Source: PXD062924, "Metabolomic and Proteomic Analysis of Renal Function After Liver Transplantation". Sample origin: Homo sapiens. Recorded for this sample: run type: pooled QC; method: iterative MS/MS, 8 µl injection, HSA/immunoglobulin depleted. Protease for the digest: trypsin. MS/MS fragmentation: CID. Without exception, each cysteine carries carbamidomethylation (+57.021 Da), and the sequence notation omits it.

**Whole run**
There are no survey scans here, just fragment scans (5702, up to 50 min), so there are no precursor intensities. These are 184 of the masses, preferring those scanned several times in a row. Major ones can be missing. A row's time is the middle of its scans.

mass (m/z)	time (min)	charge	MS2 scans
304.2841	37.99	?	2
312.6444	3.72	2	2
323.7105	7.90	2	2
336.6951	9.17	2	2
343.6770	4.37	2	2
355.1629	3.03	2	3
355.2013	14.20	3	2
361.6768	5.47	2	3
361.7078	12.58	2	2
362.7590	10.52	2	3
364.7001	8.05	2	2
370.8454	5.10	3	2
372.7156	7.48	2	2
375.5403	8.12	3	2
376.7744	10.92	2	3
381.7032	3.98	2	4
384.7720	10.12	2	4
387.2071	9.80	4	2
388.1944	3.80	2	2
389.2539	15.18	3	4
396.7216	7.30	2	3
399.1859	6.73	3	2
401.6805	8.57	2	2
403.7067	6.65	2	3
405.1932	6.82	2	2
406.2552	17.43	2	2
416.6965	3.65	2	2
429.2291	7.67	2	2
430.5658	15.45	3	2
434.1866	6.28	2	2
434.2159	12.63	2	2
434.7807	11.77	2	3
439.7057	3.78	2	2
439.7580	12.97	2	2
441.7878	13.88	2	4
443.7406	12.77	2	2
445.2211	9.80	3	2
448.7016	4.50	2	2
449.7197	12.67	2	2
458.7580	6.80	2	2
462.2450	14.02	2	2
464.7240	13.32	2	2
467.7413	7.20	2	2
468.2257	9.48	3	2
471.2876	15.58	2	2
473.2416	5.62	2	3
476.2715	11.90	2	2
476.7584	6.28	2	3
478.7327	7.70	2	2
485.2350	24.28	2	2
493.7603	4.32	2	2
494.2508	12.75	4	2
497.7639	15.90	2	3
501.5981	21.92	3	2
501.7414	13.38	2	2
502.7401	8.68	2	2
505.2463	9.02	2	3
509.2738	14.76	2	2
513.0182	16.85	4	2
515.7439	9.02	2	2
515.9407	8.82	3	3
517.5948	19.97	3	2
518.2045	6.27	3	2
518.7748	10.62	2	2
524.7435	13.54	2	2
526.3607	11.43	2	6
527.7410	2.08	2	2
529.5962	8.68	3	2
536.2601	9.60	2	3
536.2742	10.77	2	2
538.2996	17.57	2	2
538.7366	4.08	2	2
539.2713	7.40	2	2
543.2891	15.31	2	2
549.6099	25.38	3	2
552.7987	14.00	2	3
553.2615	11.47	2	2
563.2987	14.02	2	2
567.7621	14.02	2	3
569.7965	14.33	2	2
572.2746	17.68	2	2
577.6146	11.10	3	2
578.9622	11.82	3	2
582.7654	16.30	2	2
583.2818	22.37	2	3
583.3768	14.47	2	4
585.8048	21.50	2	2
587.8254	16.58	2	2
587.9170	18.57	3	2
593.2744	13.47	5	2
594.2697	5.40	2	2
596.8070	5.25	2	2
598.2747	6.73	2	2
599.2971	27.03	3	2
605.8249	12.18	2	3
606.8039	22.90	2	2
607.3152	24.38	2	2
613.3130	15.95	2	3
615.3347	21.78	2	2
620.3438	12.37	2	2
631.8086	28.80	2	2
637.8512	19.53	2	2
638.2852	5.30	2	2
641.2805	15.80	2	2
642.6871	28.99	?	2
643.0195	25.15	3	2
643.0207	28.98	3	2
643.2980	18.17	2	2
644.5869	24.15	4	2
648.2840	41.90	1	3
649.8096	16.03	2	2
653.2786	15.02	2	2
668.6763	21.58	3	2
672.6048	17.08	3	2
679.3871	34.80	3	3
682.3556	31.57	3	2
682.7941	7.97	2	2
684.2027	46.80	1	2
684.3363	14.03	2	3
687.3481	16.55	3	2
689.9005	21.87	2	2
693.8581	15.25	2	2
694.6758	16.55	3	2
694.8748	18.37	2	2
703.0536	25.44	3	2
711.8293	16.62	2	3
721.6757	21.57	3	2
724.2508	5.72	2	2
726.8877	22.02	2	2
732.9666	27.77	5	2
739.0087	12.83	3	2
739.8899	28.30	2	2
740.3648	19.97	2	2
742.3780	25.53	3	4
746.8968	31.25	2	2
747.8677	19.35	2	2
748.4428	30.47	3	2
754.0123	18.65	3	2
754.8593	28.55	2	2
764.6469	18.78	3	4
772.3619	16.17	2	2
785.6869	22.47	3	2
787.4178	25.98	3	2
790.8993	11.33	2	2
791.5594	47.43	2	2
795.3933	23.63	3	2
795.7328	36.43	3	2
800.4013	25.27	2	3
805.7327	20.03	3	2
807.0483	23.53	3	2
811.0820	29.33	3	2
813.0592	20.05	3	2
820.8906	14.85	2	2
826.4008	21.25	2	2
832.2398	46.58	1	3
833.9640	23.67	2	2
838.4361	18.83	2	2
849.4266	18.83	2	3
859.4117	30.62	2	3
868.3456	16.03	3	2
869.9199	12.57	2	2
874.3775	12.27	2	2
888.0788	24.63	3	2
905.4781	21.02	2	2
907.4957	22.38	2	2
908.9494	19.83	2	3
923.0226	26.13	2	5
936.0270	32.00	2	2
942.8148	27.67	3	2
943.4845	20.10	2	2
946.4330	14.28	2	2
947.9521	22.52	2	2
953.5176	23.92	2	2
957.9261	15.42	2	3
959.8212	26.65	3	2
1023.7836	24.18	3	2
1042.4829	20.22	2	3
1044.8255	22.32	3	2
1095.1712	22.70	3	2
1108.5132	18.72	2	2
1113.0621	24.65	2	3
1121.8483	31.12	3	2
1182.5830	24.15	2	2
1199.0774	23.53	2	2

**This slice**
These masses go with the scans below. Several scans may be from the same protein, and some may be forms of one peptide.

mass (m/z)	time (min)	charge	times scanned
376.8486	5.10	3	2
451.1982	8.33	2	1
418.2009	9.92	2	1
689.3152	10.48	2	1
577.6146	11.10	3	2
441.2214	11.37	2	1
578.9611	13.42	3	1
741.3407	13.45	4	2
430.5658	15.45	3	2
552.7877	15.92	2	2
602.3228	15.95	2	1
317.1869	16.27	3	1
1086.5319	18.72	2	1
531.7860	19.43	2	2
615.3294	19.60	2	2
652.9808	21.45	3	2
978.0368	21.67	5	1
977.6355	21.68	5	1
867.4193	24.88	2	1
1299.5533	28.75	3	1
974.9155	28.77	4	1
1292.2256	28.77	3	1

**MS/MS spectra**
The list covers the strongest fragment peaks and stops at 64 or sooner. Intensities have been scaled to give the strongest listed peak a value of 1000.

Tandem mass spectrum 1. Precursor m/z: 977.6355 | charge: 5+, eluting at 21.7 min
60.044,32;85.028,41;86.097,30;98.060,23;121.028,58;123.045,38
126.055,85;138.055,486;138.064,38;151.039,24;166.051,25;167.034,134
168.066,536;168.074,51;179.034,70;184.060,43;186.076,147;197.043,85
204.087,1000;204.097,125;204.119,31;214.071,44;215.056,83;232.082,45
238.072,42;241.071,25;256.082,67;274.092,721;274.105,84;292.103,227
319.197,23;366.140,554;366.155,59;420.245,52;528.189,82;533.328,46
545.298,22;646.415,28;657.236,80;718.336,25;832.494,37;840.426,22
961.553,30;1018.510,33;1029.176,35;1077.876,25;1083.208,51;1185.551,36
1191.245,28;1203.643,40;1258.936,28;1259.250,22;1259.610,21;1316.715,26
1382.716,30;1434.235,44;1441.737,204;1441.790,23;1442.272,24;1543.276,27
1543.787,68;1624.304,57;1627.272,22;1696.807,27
Explained peaks: 319.197: y3, 420.245: y4, 533.328: y5, 646.415: y6, 832.494: y7, 545.298: y9^2, 1203.643: y10, 1316.715: y11, 138.055: oxonium HexNAc fragment, 168.066: oxonium HexNAc-2H2O, 186.076: oxonium HexNAc-H2O, 204.087: oxonium HexNAc, 274.092: oxonium NeuAc-H2O, 292.103: oxonium NeuAc, 366.140: oxonium HexHexNAc, 528.189: oxonium Hex2HexNAc, 657.236: oxonium HexHexNAcNeuAc, 718.336: Y5^5, 1083.208: Y2+Fuc^3, 1624.304: Y2+Fuc^2, 60.044: immonium S, 86.097: immonium L/I
Suggested sequence: M(+15.99)VSHHNLTTGATLINEQWLLTTAK with an N-glycan of about 2189 Da, composition not settled
Probability correct: 90%
Protein: Haptoglobin (HP, P00738) (or a close relative)

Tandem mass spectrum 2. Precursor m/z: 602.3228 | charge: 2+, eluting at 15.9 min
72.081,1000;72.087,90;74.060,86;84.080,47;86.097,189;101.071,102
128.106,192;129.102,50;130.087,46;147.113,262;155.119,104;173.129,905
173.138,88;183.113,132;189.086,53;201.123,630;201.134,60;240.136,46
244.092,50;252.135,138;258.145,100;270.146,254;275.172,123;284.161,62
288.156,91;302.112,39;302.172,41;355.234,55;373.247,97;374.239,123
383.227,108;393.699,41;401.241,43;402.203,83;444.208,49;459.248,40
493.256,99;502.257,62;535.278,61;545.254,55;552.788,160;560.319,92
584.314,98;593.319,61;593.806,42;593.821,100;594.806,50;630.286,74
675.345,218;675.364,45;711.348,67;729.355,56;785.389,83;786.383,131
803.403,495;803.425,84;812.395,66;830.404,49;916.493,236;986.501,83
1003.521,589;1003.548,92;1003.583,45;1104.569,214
Explained peaks: 147.113: y1, 275.172: y2, 374.239: y3, 560.319: y4, 675.345: y5, 803.403: y6, 402.203: y6^2, 916.493: y7, 1003.521: y8, 1104.569: y9, 552.788: y9^2, 201.123: b2, 288.156: b3, 401.241: b4, 830.404: b7, 129.102: y1-H2O, 130.087: y1-NH3, 258.145: y2-NH3, 785.389: y6-H2O, 786.383: y6-NH3, 986.501: y8-NH3, 493.256: y8-H2O^2, 183.113: b2-H2O, 270.146: b3-H2O, 383.227: b4-H2O, 812.395: b7-H2O, 173.129: a2, 373.247: a4, 593.319: parent-H2O^2, 593.806: parent-NH3^2, 189.086: TS internal, 244.092: QD internal, 284.161: TSI-H2O internal, 302.112: DW internal, 302.172: TSI internal, 444.208: SIQD internal, 72.081: immonium V, 74.060: immonium T, 84.080: immonium K-NH3, 86.097: immonium L/I, 101.071: immonium Q
Suggested sequence: VTSIQDWVQK
Probability correct: 99%
Protein: Haptoglobin (HP, P00738)

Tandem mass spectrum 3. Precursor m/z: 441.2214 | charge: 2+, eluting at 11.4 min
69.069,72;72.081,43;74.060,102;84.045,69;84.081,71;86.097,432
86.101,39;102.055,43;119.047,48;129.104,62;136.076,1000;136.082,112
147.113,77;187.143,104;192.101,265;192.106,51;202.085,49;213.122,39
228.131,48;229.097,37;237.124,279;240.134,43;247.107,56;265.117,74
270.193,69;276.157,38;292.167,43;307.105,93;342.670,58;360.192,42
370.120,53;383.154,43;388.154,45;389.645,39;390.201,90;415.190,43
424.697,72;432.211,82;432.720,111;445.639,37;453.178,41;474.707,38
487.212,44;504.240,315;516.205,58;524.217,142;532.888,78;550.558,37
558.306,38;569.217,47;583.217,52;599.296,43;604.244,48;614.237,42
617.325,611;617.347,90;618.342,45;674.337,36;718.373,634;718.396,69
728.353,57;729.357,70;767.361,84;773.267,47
Explained peaks: 147.113: y1, 276.157: y2, 390.201: y3, 504.240: y4, 617.325: y5, 718.373: y6, 265.117: b2, 487.212: y4-NH3, 247.107: b2-H2O, 360.192: b3-H2O, 237.124: a2, 432.211: parent-H2O^2, 74.060: immonium T, 84.045: immonium E-H2O, 84.081: immonium K-NH3, 86.097: immonium L/I, 102.055: immonium E, 136.076: immonium Y
Suggested sequence: YTLNNEK
Probability correct: 99%
Protein: Haptoglobin (HP, P00738)

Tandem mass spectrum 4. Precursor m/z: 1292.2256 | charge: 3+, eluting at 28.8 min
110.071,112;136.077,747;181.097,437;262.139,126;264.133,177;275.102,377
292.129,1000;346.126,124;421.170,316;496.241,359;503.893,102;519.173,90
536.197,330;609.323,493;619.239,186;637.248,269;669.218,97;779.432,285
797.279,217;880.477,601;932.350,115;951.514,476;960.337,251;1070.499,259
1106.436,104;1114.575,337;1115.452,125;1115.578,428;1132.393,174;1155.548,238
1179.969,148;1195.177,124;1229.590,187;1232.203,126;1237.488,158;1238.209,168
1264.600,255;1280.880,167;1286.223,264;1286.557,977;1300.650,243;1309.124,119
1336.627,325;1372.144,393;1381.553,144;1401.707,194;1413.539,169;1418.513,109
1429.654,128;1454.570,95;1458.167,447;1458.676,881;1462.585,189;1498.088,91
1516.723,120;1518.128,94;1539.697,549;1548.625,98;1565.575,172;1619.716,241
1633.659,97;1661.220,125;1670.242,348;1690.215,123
Explained peaks: 262.139: y2, 496.241: y4, 609.323: y5, 779.432: y7, 880.477: y8, 951.514: y9, 1114.575: y10, 1300.650: y11, 1401.707: y12, 1516.723: y13, 1070.499: y18^2, 1155.548: y20^2, 1264.600: y22^2, 1336.627: y24^2, 1372.144: y25^2, 1429.654: y26^2, 1458.167: y27^2, 1539.697: y28^2, 1619.716: y29^2, 1670.242: y30^2, 292.129: b2, 421.170: b3, 536.197: b4, 637.248: b5, 797.279: b6, 960.337: b7, 1132.393: b9, 1418.513: b13, 1565.575: b14, 1115.452: b20^2, 1179.969: b21^2, 1237.488: b22^2, 1462.585: b25^2, 1498.088: b26^2, 1548.625: b27^2, 1633.659: b29^2, 1690.215: b30^2, 1661.220: y30-H2O^2, 275.102: b2-NH3, 519.173: b4-NH3, 619.239: b5-H2O, 1106.436: b20-H2O^2, 264.133: a2, 1286.223: parent-H2O^3, 1286.557: parent-NH3^3, 346.126: EDT internal, 110.071: immonium H, 136.077: immonium Y, 1115.578: y10 M+1, 1458.676: y27^2 M+1
Suggested sequence: YQEDTCYGDAGSAFAVHDLEEDTWYATGILSFDK
Probability correct: 99%
Protein: Haptoglobin (HP, P00738)

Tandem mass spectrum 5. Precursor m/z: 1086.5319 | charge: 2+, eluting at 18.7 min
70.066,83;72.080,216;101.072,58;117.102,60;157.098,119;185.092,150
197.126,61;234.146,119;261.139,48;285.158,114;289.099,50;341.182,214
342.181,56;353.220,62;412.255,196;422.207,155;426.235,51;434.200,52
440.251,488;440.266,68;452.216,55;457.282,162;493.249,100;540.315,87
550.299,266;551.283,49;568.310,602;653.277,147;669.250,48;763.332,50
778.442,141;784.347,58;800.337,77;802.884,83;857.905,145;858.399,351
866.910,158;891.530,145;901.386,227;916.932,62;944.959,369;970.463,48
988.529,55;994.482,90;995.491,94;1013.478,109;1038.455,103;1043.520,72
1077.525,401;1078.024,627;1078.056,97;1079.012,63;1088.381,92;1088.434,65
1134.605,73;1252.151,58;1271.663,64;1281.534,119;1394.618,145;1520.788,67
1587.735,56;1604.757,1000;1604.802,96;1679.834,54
Explained peaks: 234.146: y2, 422.207: y4, 493.249: y5, 653.277: y6, 800.337: y7, 901.386: y8, 1038.455: y9, 1281.534: y11, 1394.618: y12, 1604.757: y14, 802.884: y14^2, 866.910: y15^2, 944.959: y17^2, 994.482: y18^2, 185.092: b2, 341.182: b4, 440.251: b5, 568.310: b6, 778.442: b8, 891.530: b9, 1134.605: b11, 1271.663: b12, 1679.834: b15, 1013.478: b19^2, 1587.735: y14-NH3, 857.905: y15-H2O^2, 858.399: y15-NH3^2, 550.299: b6-H2O, 551.283: b6-NH3, 988.529: b10-NH3, 157.098: a2, 412.255: a5, 540.315: a6, 1077.525: parent-H2O^2, 1078.024: parent-NH3^2, 285.158: GVQ internal, 353.220: PVGV internal, 70.066: immonium P, 72.080: immonium V, 101.072: immonium Q
Suggested sequence: SPVGVQPILNEHTFCAGMSK
Probability correct: 99%
Protein: Haptoglobin (HP, P00738)

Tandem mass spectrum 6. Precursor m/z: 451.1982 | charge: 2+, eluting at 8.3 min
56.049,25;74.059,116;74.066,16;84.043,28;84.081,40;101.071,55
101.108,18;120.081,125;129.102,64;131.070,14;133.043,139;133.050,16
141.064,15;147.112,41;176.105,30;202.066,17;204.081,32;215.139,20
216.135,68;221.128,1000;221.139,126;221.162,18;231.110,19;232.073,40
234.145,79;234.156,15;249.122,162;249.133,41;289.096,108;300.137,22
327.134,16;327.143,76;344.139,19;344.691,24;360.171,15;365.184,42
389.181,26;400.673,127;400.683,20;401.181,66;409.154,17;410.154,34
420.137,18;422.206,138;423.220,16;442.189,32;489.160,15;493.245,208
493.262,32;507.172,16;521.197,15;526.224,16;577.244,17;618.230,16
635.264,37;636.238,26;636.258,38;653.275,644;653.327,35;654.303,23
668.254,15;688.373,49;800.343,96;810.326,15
Against scan 5, this peptide measures about 1270.67 Da lighter. Recurring here: that scan's y2, y4, y5, y6 and y7.
Explained peaks: 147.112: y1, 234.145: y2, 365.184: y3, 422.206: y4, 493.245: y5, 653.275: y6, 327.143: y6^2, 800.343: y7, 400.673: y7^2, 249.122: b2, 409.154: b3, 668.254: b6, 129.102: y1-H2O, 216.135: y2-H2O, 635.264: y6-H2O, 231.110: b2-H2O, 74.059: a1, 221.128: a2, 442.189: parent-H2O^2, 204.081: CA-CO internal, 232.073: CA internal, 289.096: CAG internal, 420.137: CAGM internal, 84.081: immonium K-NH3, 101.108: immonium K, 120.081: immonium F, 133.043: immonium C(cam)
Suggested sequence: TFCAGMSK
Probability correct: 99%
Protein: Haptoglobin (HP, P00738)

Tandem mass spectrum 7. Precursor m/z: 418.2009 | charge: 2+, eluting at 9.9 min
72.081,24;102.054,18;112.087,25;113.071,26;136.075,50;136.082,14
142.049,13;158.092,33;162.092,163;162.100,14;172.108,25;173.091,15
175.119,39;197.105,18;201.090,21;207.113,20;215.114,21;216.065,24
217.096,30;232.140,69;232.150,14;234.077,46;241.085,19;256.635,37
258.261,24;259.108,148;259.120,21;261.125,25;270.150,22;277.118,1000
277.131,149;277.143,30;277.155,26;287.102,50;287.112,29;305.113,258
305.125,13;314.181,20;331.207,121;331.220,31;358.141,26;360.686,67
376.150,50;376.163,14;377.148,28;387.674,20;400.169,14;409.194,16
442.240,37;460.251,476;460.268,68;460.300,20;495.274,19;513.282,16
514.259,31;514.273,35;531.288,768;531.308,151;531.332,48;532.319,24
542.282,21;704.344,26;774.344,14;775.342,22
Explained peaks: 175.119: y1, 232.140: y2, 331.207: y3, 460.251: y4, 531.288: y5, 142.049: b1, 305.113: b2, 376.150: b3, 158.092: y1-NH3, 215.114: y2-NH3, 314.181: y3-NH3, 442.240: y4-H2O, 513.282: y5-H2O, 514.259: y5-NH3, 287.102: b2-H2O, 358.141: b3-H2O, 277.118: a2, 409.194: parent-H2O^2, 72.081: immonium V, 102.054: immonium E, 112.087: immonium R-NH3, 136.075: immonium Y
Suggested sequence: (+26.02)-DYAEVGR
Probability correct: 70%
Protein: Haptoglobin (HP, P00738), if the peptide is right

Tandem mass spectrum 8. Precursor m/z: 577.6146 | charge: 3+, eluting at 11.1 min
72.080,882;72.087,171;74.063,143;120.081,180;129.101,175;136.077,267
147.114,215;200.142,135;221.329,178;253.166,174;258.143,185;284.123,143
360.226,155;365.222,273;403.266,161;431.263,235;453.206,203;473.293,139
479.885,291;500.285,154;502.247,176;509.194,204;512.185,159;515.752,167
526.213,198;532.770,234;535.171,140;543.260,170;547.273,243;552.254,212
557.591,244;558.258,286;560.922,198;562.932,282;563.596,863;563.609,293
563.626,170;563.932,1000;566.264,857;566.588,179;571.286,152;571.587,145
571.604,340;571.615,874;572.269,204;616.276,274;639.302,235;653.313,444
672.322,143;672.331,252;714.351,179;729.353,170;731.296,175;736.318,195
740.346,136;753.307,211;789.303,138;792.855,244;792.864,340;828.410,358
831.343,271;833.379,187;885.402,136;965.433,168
Explained peaks: 147.114: y1, 526.213: y4, 639.302: y5, 740.346: y6, 616.276: y11^2, 500.285: b4, 672.331: b6, 729.353: b7, 828.410: b8, 792.864: b14^2, 129.101: y1-H2O, 509.194: y4-NH3, 885.402: y7-H2O, 253.166: b2-NH3, 571.615: parent-H2O^3, 72.080: immonium V, 136.077: immonium Y
Suggested sequence: LRTEGDGVYTLNNEK with a sodium ion in place of a proton (+21.982 Da) (unlocalised)
Probability correct: 90%
Protein: Haptoglobin (HP, P00738)

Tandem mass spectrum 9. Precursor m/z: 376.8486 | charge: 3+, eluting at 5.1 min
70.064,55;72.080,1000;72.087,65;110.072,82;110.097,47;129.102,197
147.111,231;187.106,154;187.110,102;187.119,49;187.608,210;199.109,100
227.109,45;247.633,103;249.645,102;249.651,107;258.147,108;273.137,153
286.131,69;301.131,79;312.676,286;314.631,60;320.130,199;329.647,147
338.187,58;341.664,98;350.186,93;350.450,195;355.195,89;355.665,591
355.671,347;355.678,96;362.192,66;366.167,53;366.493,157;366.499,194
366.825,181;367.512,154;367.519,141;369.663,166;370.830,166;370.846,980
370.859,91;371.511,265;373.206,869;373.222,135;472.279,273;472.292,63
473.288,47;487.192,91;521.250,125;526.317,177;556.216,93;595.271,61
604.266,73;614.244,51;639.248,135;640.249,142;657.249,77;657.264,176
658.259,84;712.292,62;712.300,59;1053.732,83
Explained peaks: 147.111: y1, 373.206: y3, 187.106: y3^2, 472.279: y4, 350.186: y7^2, 301.131: b2, 487.192: b4, 657.264: b6, 129.102: y1-H2O, 258.147: y2-H2O, 355.195: y3-H2O, 312.676: y6-H2O^2, 556.216: b5-H2O, 639.248: b6-H2O, 320.130: b6-H2O^2, 369.663: b7-H2O^2, 273.137: a2, 370.846: parent-H2O^3, 70.064: immonium P, 72.080: immonium V, 110.072: immonium H
Suggested sequence: HYEGST(-18.01)VPEK
Probability correct: 45%
Could also be: HYEGS(-18.01)TVPEK (prob. 40%)
The doubt is over which residue is modified.
Protein: Haptoglobin (HP, P00738)

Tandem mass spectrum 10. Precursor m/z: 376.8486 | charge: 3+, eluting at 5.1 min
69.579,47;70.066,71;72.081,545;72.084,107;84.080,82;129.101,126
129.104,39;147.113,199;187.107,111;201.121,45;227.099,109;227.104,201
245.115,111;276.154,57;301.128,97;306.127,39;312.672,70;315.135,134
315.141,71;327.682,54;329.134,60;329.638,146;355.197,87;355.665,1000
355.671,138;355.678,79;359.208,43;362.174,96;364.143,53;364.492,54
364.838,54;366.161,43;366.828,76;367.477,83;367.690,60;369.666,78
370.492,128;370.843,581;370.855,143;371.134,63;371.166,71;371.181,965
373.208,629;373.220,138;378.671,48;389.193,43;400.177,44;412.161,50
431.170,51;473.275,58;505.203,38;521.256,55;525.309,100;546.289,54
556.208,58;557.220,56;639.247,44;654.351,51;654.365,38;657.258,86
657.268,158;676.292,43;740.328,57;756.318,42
Explained peaks: 147.113: y1, 276.154: y2, 373.208: y3, 187.107: y3^2, 301.128: b2, 657.258: b6, 329.134: b6^2, 756.318: b7, 378.671: b7^2, 129.101: y1-H2O, 355.197: y3-H2O, 312.672: y6-H2O^2, 412.161: b3-H2O, 556.208: b5-H2O, 639.247: b6-H2O, 369.666: b7-H2O^2, 370.843: parent-H2O^3, 371.166: parent-NH3^3, 70.066: immonium P, 72.081: immonium V, 84.080: immonium K-NH3
Suggested sequence: HYEGST(-18.01)VPEK
Probability correct: 30%
Could also be: HYEGS(-18.01)TVPEK (prob. 30%); HYE(-18.01)GSTVPEK (prob. 30%)
The doubt is over which residue is modified.
Protein: Haptoglobin (HP, P00738)

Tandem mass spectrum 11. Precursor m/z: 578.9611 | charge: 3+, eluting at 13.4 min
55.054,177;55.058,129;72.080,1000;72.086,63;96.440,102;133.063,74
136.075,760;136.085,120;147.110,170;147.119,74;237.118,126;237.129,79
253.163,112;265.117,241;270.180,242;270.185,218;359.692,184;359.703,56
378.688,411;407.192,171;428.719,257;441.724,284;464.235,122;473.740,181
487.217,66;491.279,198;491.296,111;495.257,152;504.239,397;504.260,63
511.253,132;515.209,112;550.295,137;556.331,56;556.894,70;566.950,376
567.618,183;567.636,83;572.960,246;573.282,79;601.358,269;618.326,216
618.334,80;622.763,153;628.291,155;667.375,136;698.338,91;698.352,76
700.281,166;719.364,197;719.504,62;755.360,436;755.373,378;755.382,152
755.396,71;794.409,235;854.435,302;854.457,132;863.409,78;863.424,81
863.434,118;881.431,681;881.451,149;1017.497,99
Explained peaks: nothing assigned
Suggested sequence: none found

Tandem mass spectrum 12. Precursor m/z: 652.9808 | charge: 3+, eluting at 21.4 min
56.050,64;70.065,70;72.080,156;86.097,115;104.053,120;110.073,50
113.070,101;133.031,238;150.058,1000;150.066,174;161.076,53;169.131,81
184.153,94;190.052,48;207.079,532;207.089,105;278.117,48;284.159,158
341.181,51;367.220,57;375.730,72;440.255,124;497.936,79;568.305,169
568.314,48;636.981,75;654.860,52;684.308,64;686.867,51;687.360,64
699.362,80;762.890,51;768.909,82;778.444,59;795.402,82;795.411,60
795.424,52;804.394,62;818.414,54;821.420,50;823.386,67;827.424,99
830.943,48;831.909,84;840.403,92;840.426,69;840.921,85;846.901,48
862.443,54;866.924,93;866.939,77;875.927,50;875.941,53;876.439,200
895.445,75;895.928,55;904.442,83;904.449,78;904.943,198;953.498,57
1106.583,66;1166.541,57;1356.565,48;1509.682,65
Against scan 5, the neutral mass is about 215.13 Da lighter. Shared peaks include that scan's b4, b5, b6 and b8. Shifted by that mass: scan 5's y4 to 207.079 (y2 here), y5 to 278.117 (y3 here).
Explained peaks: 150.058: y1, 207.079: y2, 278.117: y3, 284.159: b3, 341.181: b4, 440.255: b5, 568.305: b6, 778.444: b8, 686.867: b13^2, 840.403: b15^2, 875.927: b16^2, 904.442: b17^2, 831.909: b15-NH3^2, 866.924: b16-H2O^2, 895.445: b17-H2O^2, 895.928: b17-NH3^2, 70.065: immonium P, 72.080: immonium V, 86.097: immonium L/I, 104.053: immonium M, 110.073: immonium H
Suggested sequence: SPVGVQPILNEHTFCAGM
Probability correct: 99%
Protein: Haptoglobin (HP, P00738)

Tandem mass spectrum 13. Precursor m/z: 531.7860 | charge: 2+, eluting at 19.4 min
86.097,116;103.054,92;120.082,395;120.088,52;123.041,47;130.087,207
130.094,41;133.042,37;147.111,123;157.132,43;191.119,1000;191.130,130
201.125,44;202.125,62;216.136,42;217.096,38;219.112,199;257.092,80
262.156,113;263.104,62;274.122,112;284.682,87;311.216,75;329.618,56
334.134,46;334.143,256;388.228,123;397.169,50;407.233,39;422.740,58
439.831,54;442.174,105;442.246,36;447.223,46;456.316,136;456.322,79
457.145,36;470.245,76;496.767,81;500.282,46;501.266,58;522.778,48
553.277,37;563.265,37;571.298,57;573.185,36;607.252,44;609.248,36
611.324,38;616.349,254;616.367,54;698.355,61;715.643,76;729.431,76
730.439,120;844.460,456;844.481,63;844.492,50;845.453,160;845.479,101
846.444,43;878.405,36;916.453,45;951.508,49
Explained peaks: 147.111: y1, 456.316: y4, 616.349: y5, 729.431: y6, 844.460: y7, 422.740: y7^2, 219.112: b2, 334.143: b3, 447.223: b4, 607.252: b5, 916.453: b8, 130.087: y1-NH3, 191.119: a2, 522.778: parent-H2O^2, 263.104: FD internal, 274.122: IC internal, 470.245: CPLV internal, 86.097: immonium L/I, 120.082: immonium F, 133.042: immonium C(cam)
Suggested sequence: AFDICPLVK
Probability correct: 98%
Protein: Complement C5 (C5, P01031)

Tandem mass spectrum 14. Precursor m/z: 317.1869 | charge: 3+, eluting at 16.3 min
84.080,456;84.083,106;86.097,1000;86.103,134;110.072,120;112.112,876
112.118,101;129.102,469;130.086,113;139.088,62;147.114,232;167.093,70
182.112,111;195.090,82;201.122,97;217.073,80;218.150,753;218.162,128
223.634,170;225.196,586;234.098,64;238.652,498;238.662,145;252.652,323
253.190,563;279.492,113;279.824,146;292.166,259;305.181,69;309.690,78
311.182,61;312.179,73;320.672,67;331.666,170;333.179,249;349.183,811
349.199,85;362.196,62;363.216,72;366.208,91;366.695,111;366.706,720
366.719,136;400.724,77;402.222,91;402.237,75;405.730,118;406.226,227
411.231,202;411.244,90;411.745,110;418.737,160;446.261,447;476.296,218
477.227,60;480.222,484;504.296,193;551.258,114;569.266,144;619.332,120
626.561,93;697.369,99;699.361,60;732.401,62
Explained peaks: 147.114: y1, 218.150: y2, 446.261: y4, 223.634: y4^2, 504.296: b4, 252.652: b4^2, 732.401: b6, 366.706: b6^2, 402.222: b7^2, 129.102: y1-H2O, 130.086: y1-NH3, 201.122: y2-NH3, 476.296: a4, 311.182: parent-H2O^3, 84.080: immonium K-NH3, 86.097: immonium L/I
Suggested sequence: TFVRDIAK
Probability correct: 60%
Protein: TBC1 domain family member 24 (TBC1D24, Q9ULP9), if the peptide is right

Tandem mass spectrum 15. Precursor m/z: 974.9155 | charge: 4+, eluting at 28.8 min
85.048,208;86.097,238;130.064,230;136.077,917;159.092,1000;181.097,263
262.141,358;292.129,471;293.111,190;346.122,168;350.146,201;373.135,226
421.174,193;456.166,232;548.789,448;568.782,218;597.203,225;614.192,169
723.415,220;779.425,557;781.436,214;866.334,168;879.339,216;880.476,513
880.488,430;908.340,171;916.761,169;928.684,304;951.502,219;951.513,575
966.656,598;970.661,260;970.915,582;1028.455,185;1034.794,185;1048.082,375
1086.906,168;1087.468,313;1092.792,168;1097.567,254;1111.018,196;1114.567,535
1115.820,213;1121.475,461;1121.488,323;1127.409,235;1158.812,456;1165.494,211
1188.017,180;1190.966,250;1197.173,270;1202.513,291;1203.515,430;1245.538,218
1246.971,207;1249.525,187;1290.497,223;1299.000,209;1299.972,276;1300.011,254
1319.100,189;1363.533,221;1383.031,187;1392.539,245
Explained peaks: 262.141: y2, 779.425: y7, 880.476: y8, 951.513: y9, 1114.567: y10, 1319.100: y23^2, 1087.468: y29^3, 1202.513: y32^3, 292.129: b2, 421.174: b3, 1190.966: b21^2, 1299.000: b23^2, 1097.567: y10-NH3, 548.789: y10-H2O^2, 1290.497: b23-NH3^2, 1383.031: b24-H2O^2, 970.661: parent-NH3^4, 346.122: EDT internal, 350.146: WY internal, 373.135: QED internal, 86.097: immonium L/I, 136.077: immonium Y, 159.092: immonium W, 970.915: parent-NH3^4 M+1
Suggested sequence: YQEDTCYGDAGSAFAVHDLEEDTWYATGILSFDK + a sodium ion in place of a proton (+21.982 Da) (site open)
Probability correct: 40%
Protein: Haptoglobin (HP, P00738), if the peptide is right

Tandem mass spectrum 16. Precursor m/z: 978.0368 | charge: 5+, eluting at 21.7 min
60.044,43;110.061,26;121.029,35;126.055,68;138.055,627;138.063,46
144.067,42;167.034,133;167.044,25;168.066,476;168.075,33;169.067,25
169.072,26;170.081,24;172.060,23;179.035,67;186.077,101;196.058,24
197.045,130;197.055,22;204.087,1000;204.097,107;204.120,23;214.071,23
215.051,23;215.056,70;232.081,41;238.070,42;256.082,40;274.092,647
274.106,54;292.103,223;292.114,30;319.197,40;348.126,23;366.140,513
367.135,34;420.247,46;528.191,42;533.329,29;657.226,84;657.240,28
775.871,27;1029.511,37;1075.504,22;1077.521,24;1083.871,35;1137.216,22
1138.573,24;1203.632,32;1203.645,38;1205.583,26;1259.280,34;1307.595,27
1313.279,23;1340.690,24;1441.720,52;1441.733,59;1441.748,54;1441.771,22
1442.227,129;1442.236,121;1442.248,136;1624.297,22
Explained peaks: nothing assigned
Suggested sequence: unassigned

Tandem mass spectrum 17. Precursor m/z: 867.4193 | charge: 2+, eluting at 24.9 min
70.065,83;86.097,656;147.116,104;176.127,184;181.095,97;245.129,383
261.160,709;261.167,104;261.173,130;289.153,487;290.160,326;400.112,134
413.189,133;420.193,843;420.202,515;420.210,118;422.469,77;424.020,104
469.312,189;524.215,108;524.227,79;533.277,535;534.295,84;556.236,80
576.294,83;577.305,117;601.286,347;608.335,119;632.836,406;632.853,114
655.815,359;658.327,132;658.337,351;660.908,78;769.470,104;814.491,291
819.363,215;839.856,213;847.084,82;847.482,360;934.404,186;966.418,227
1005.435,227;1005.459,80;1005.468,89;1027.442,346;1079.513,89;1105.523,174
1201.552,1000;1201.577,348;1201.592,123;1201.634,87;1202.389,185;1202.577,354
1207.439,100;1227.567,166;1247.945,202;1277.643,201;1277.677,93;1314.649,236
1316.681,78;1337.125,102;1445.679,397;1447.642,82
Explained peaks: 576.294: y4, 819.363: y6, 934.404: y7, 1005.435: y8, 1201.552: y10, 601.286: y10^2, 1314.649: y11, 1445.679: y12, 289.153: b2, 420.193: b3, 533.277: b4, 261.160: a2, 245.129: ML internal, 70.065: immonium P, 86.097: immonium L/I
Suggested sequence: (+26.02)-YVMLPVADQDQCIR
Probability correct: 85%
Protein: Haptoglobin (HP, P00738)

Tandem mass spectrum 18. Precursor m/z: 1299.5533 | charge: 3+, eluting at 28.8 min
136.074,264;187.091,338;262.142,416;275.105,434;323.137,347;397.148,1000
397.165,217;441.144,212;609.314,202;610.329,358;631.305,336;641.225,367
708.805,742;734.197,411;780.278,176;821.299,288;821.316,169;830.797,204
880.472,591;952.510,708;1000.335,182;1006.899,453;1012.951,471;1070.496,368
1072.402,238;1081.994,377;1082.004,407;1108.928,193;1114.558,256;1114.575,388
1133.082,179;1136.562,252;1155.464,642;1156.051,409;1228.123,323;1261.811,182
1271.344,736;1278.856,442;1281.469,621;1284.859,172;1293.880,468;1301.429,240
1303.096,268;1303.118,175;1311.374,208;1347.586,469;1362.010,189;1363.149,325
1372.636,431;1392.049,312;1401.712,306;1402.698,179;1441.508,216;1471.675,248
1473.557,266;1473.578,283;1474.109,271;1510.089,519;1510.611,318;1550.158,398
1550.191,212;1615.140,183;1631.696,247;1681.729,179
Explained peaks: 262.142: y2, 609.314: y5, 880.472: y8, 1114.575: y10, 1401.712: y12, 1012.951: y17^2, 1392.049: b24^2, 1473.578: b25^2, 275.105: b2-NH3, 1000.335: b8-NH3, 1293.880: parent-NH3^3, 136.074: immonium Y
Suggested sequence: YQEDTCYGDAGSAFAVHDLEEDTWYATGILSFDK with a sodium ion in place of a proton (+21.982 Da); the site is not settled
Probability correct: 40%
Protein: Haptoglobin (HP, P00738), if the peptide is right

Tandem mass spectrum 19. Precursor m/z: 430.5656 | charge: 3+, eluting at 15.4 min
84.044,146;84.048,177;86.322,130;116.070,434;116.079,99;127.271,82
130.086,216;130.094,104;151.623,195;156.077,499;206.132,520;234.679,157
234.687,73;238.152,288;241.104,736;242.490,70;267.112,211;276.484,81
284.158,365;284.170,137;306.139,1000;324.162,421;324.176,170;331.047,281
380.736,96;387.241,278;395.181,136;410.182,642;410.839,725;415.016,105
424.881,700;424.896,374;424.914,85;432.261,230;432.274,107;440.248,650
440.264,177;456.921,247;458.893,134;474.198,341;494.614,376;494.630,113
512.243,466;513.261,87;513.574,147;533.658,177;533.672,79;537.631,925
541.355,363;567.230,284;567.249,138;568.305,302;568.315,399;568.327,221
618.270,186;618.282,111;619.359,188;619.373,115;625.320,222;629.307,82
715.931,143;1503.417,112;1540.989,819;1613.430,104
Against scan 12, the neutral mass is about 667.25 Da lighter. Shared peaks include scan 12's b3, b5 and b6.
Explained peaks: 156.077: y1, 512.243: y4, 625.320: y5, 284.158: b3, 440.248: b5, 568.305: b6, 267.112: y2-H2O, 424.896: parent-NH3^3, 84.044: immonium E-H2O
Suggested sequence: SPVGVQPILNEH
Probability correct: 99%
Protein: Haptoglobin (HP, P00738) (or a close relative)

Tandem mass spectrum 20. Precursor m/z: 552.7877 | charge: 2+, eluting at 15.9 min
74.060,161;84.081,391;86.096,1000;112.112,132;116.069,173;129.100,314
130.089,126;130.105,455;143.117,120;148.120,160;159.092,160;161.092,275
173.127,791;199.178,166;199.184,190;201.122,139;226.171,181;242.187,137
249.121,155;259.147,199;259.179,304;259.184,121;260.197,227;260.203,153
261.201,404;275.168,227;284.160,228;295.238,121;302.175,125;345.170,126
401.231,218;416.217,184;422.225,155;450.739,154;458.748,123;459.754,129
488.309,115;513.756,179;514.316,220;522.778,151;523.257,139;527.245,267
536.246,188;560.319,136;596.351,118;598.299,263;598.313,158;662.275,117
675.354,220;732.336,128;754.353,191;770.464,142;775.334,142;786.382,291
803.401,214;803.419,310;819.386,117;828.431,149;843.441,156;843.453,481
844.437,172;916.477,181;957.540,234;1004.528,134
Against scan 2, the neutral mass is about 99.07 Da lighter. Shared peaks include scan 2's y2, y4, y5, y6 and y7. Shifted by that mass: scan 2's b4 to 302.175 (b3 here).
Explained peaks: 275.168: y2, 560.319: y4, 675.354: y5, 803.401: y6, 916.477: y7, 458.748: y7^2, 302.175: b3, 130.089: y1-NH3, 786.382: y6-NH3, 284.160: b3-H2O, 527.245: b5-H2O, 74.060: a1, 161.092: a2, 84.081: immonium K-NH3, 86.096: immonium L/I, 159.092: immonium W
Suggested sequence: TSIQDWVQK
Probability correct: 98%
Protein: Haptoglobin (HP, P00738)

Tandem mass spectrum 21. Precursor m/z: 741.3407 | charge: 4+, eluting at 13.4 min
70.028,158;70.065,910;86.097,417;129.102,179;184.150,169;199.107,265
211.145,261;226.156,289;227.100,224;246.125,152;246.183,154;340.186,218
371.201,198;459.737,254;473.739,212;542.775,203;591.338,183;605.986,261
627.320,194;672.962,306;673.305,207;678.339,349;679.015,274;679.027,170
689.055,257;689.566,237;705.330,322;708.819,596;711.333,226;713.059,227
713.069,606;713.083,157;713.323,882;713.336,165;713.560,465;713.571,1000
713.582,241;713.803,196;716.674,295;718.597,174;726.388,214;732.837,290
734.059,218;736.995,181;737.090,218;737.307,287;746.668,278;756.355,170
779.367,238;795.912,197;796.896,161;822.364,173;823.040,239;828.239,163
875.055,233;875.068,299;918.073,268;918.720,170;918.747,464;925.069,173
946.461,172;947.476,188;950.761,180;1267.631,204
Explained peaks: 627.320: y5, 726.388: y6, 946.461: y8, 473.739: y8^2, 795.912: y14^2, 605.986: y16^3, 678.339: y18^3, 716.674: y19^3, 875.055: y23^3, 918.073: y24^3, 713.069: y25^4, 211.145: b2, 340.186: b3, 672.962: b18^3, 822.364: b22^3, 737.090: parent-NH3^4, 70.065: immonium P, 86.097: immonium L/I, 713.323: y25^4 M+1, 713.571: y25^4 M+2
Suggested sequence: LPECEADDGCPKPPEIAHGYVEHSVR
Probability correct: 90%
Protein: Haptoglobin (HP, P00738)

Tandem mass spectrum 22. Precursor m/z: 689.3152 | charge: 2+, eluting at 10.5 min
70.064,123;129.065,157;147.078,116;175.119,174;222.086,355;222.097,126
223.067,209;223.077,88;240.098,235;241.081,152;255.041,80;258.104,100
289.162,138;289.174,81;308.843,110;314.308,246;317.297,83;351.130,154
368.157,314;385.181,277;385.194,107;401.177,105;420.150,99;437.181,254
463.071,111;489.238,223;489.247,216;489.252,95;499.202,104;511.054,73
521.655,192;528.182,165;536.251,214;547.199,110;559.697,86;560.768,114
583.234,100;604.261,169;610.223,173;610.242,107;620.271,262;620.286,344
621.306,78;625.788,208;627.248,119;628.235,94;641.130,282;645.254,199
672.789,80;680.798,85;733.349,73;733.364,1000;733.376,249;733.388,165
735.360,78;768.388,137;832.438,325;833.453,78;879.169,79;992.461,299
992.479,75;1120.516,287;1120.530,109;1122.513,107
Explained peaks: 175.119: y1, 289.162: y2, 489.238: y4, 620.286: y5, 733.364: y6, 832.438: y7, 992.461: y8, 1120.530: y9, 560.768: y9^2, 258.104: b2, 645.254: b5, 401.177: y3-NH3, 240.098: b2-H2O, 241.081: b2-NH3, 368.157: b3-H2O, 528.182: b4-H2O, 627.248: b5-H2O, 628.235: b5-NH3, 680.798: parent-NH3^2
Suggested sequence: EQQCVIMAENR
Probability correct: 99%
Protein: Plasminogen (PLG, P00747) (or a close relative)

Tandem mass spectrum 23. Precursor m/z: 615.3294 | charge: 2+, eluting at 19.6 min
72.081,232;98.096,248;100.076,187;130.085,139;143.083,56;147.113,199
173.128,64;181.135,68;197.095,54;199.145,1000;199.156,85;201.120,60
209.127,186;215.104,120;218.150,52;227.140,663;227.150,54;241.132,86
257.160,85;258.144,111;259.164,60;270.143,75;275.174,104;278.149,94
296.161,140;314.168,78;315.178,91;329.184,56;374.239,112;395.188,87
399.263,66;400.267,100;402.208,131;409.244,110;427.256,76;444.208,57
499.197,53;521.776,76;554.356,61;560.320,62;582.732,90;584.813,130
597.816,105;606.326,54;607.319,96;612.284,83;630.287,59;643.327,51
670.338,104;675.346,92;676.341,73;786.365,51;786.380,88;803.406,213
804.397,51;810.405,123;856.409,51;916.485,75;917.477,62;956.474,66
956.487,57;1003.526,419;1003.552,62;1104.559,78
Against scan 2, the neutral mass is about 26.01 Da heavier. Recurring here: scan 2's y3, y4, y5, y6, y6^2, y7, y8 and y9. Moved by the same mass: scan 2's b2 to 227.140, b3 to 314.168, b4 to 427.256, b7 to 856.409.
Explained peaks: 147.113: y1, 275.174: y2, 374.239: y3, 560.320: y4, 675.346: y5, 803.406: y6, 402.208: y6^2, 916.485: y7, 1003.526: y8, 1104.559: y9, 227.140: b2, 314.168: b3, 427.256: b4, 670.338: b6, 856.409: b7, 130.085: y1-NH3, 257.160: y2-H2O, 258.144: y2-NH3, 786.380: y6-NH3, 209.127: b2-H2O, 296.161: b3-H2O, 409.244: b4-H2O, 98.096: a1, 199.145: a2, 399.263: a4, 606.326: parent-H2O^2, 329.184: SIQ internal, 444.208: SIQD internal, 72.081: immonium V
Suggested sequence: (+26.02)-VTSIQDWVQK
Probability correct: 85%
Protein: Haptoglobin (HP, P00738)

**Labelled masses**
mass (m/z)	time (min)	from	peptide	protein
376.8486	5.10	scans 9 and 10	HYEGST(-18.01)VPEK (site uncertain)	HP
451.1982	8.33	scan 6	TFCAGMSK	HP
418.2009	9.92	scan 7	(+26.02)-DYAEVGR (uncertain)	HP, if the peptide is right
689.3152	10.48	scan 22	EQQCVIMAENR	PLG (or a close relative)
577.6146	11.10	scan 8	LRTEGDGVYTLNNEK plus a sodium ion in place of a proton (+21.982 Da), site not determined	HP
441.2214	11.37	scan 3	YTLNNEK	HP
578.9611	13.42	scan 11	no label	-
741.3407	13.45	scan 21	LPECEADDGCPKPPEIAHGYVEHSVR	HP
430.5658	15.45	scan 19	SPVGVQPILNEH	HP (or a close relative)
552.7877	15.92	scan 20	TSIQDWVQK	HP
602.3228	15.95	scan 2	VTSIQDWVQK	HP
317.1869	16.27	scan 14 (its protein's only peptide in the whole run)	TFVRDIAK (uncertain)	TBC1D24, if the peptide is right (rests on one peptide)
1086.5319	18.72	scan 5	SPVGVQPILNEHTFCAGMSK	HP
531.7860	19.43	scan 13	AFDICPLVK	C5
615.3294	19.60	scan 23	(+26.02)-VTSIQDWVQK	HP
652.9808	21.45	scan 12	SPVGVQPILNEHTFCAGM	HP
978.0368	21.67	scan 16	no label	-
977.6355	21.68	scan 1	M(+15.99)VSHHNLTTGATLINEQWLLTTAK with an N-glycan of about 2189 Da, composition not settled	HP (or a close relative)
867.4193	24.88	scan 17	(+26.02)-YVMLPVADQDQCIR	HP
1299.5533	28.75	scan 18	YQEDTCYGDAGSAFAVHDLEEDTWYATGILSFDK with a sodium ion in place of a proton (+21.982 Da) (unlocalised) (only a guess)	HP, if the peptide is right
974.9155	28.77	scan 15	YQEDTCYGDAGSAFAVHDLEEDTWYATGILSFDK + a sodium ion in place of a proton (+21.982 Da) (site open) (only a guess)	HP, if the peptide is right
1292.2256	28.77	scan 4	YQEDTCYGDAGSAFAVHDLEEDTWYATGILSFDK	HP

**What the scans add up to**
- Scans 1, 2, 3, 4, 5, 6, 8, 9, 10, 12, 17, 19, 20, 21 and 23: 13 peptides of Haptoglobin (HP, P00738). These scans cover residues 83-108, 117-131, 179-202, 298-321, 326-379 and 392-401 of its 406 residues. 2 of the peptides could also come from a close relative. Scans 7, 15 and 18 may belong here too.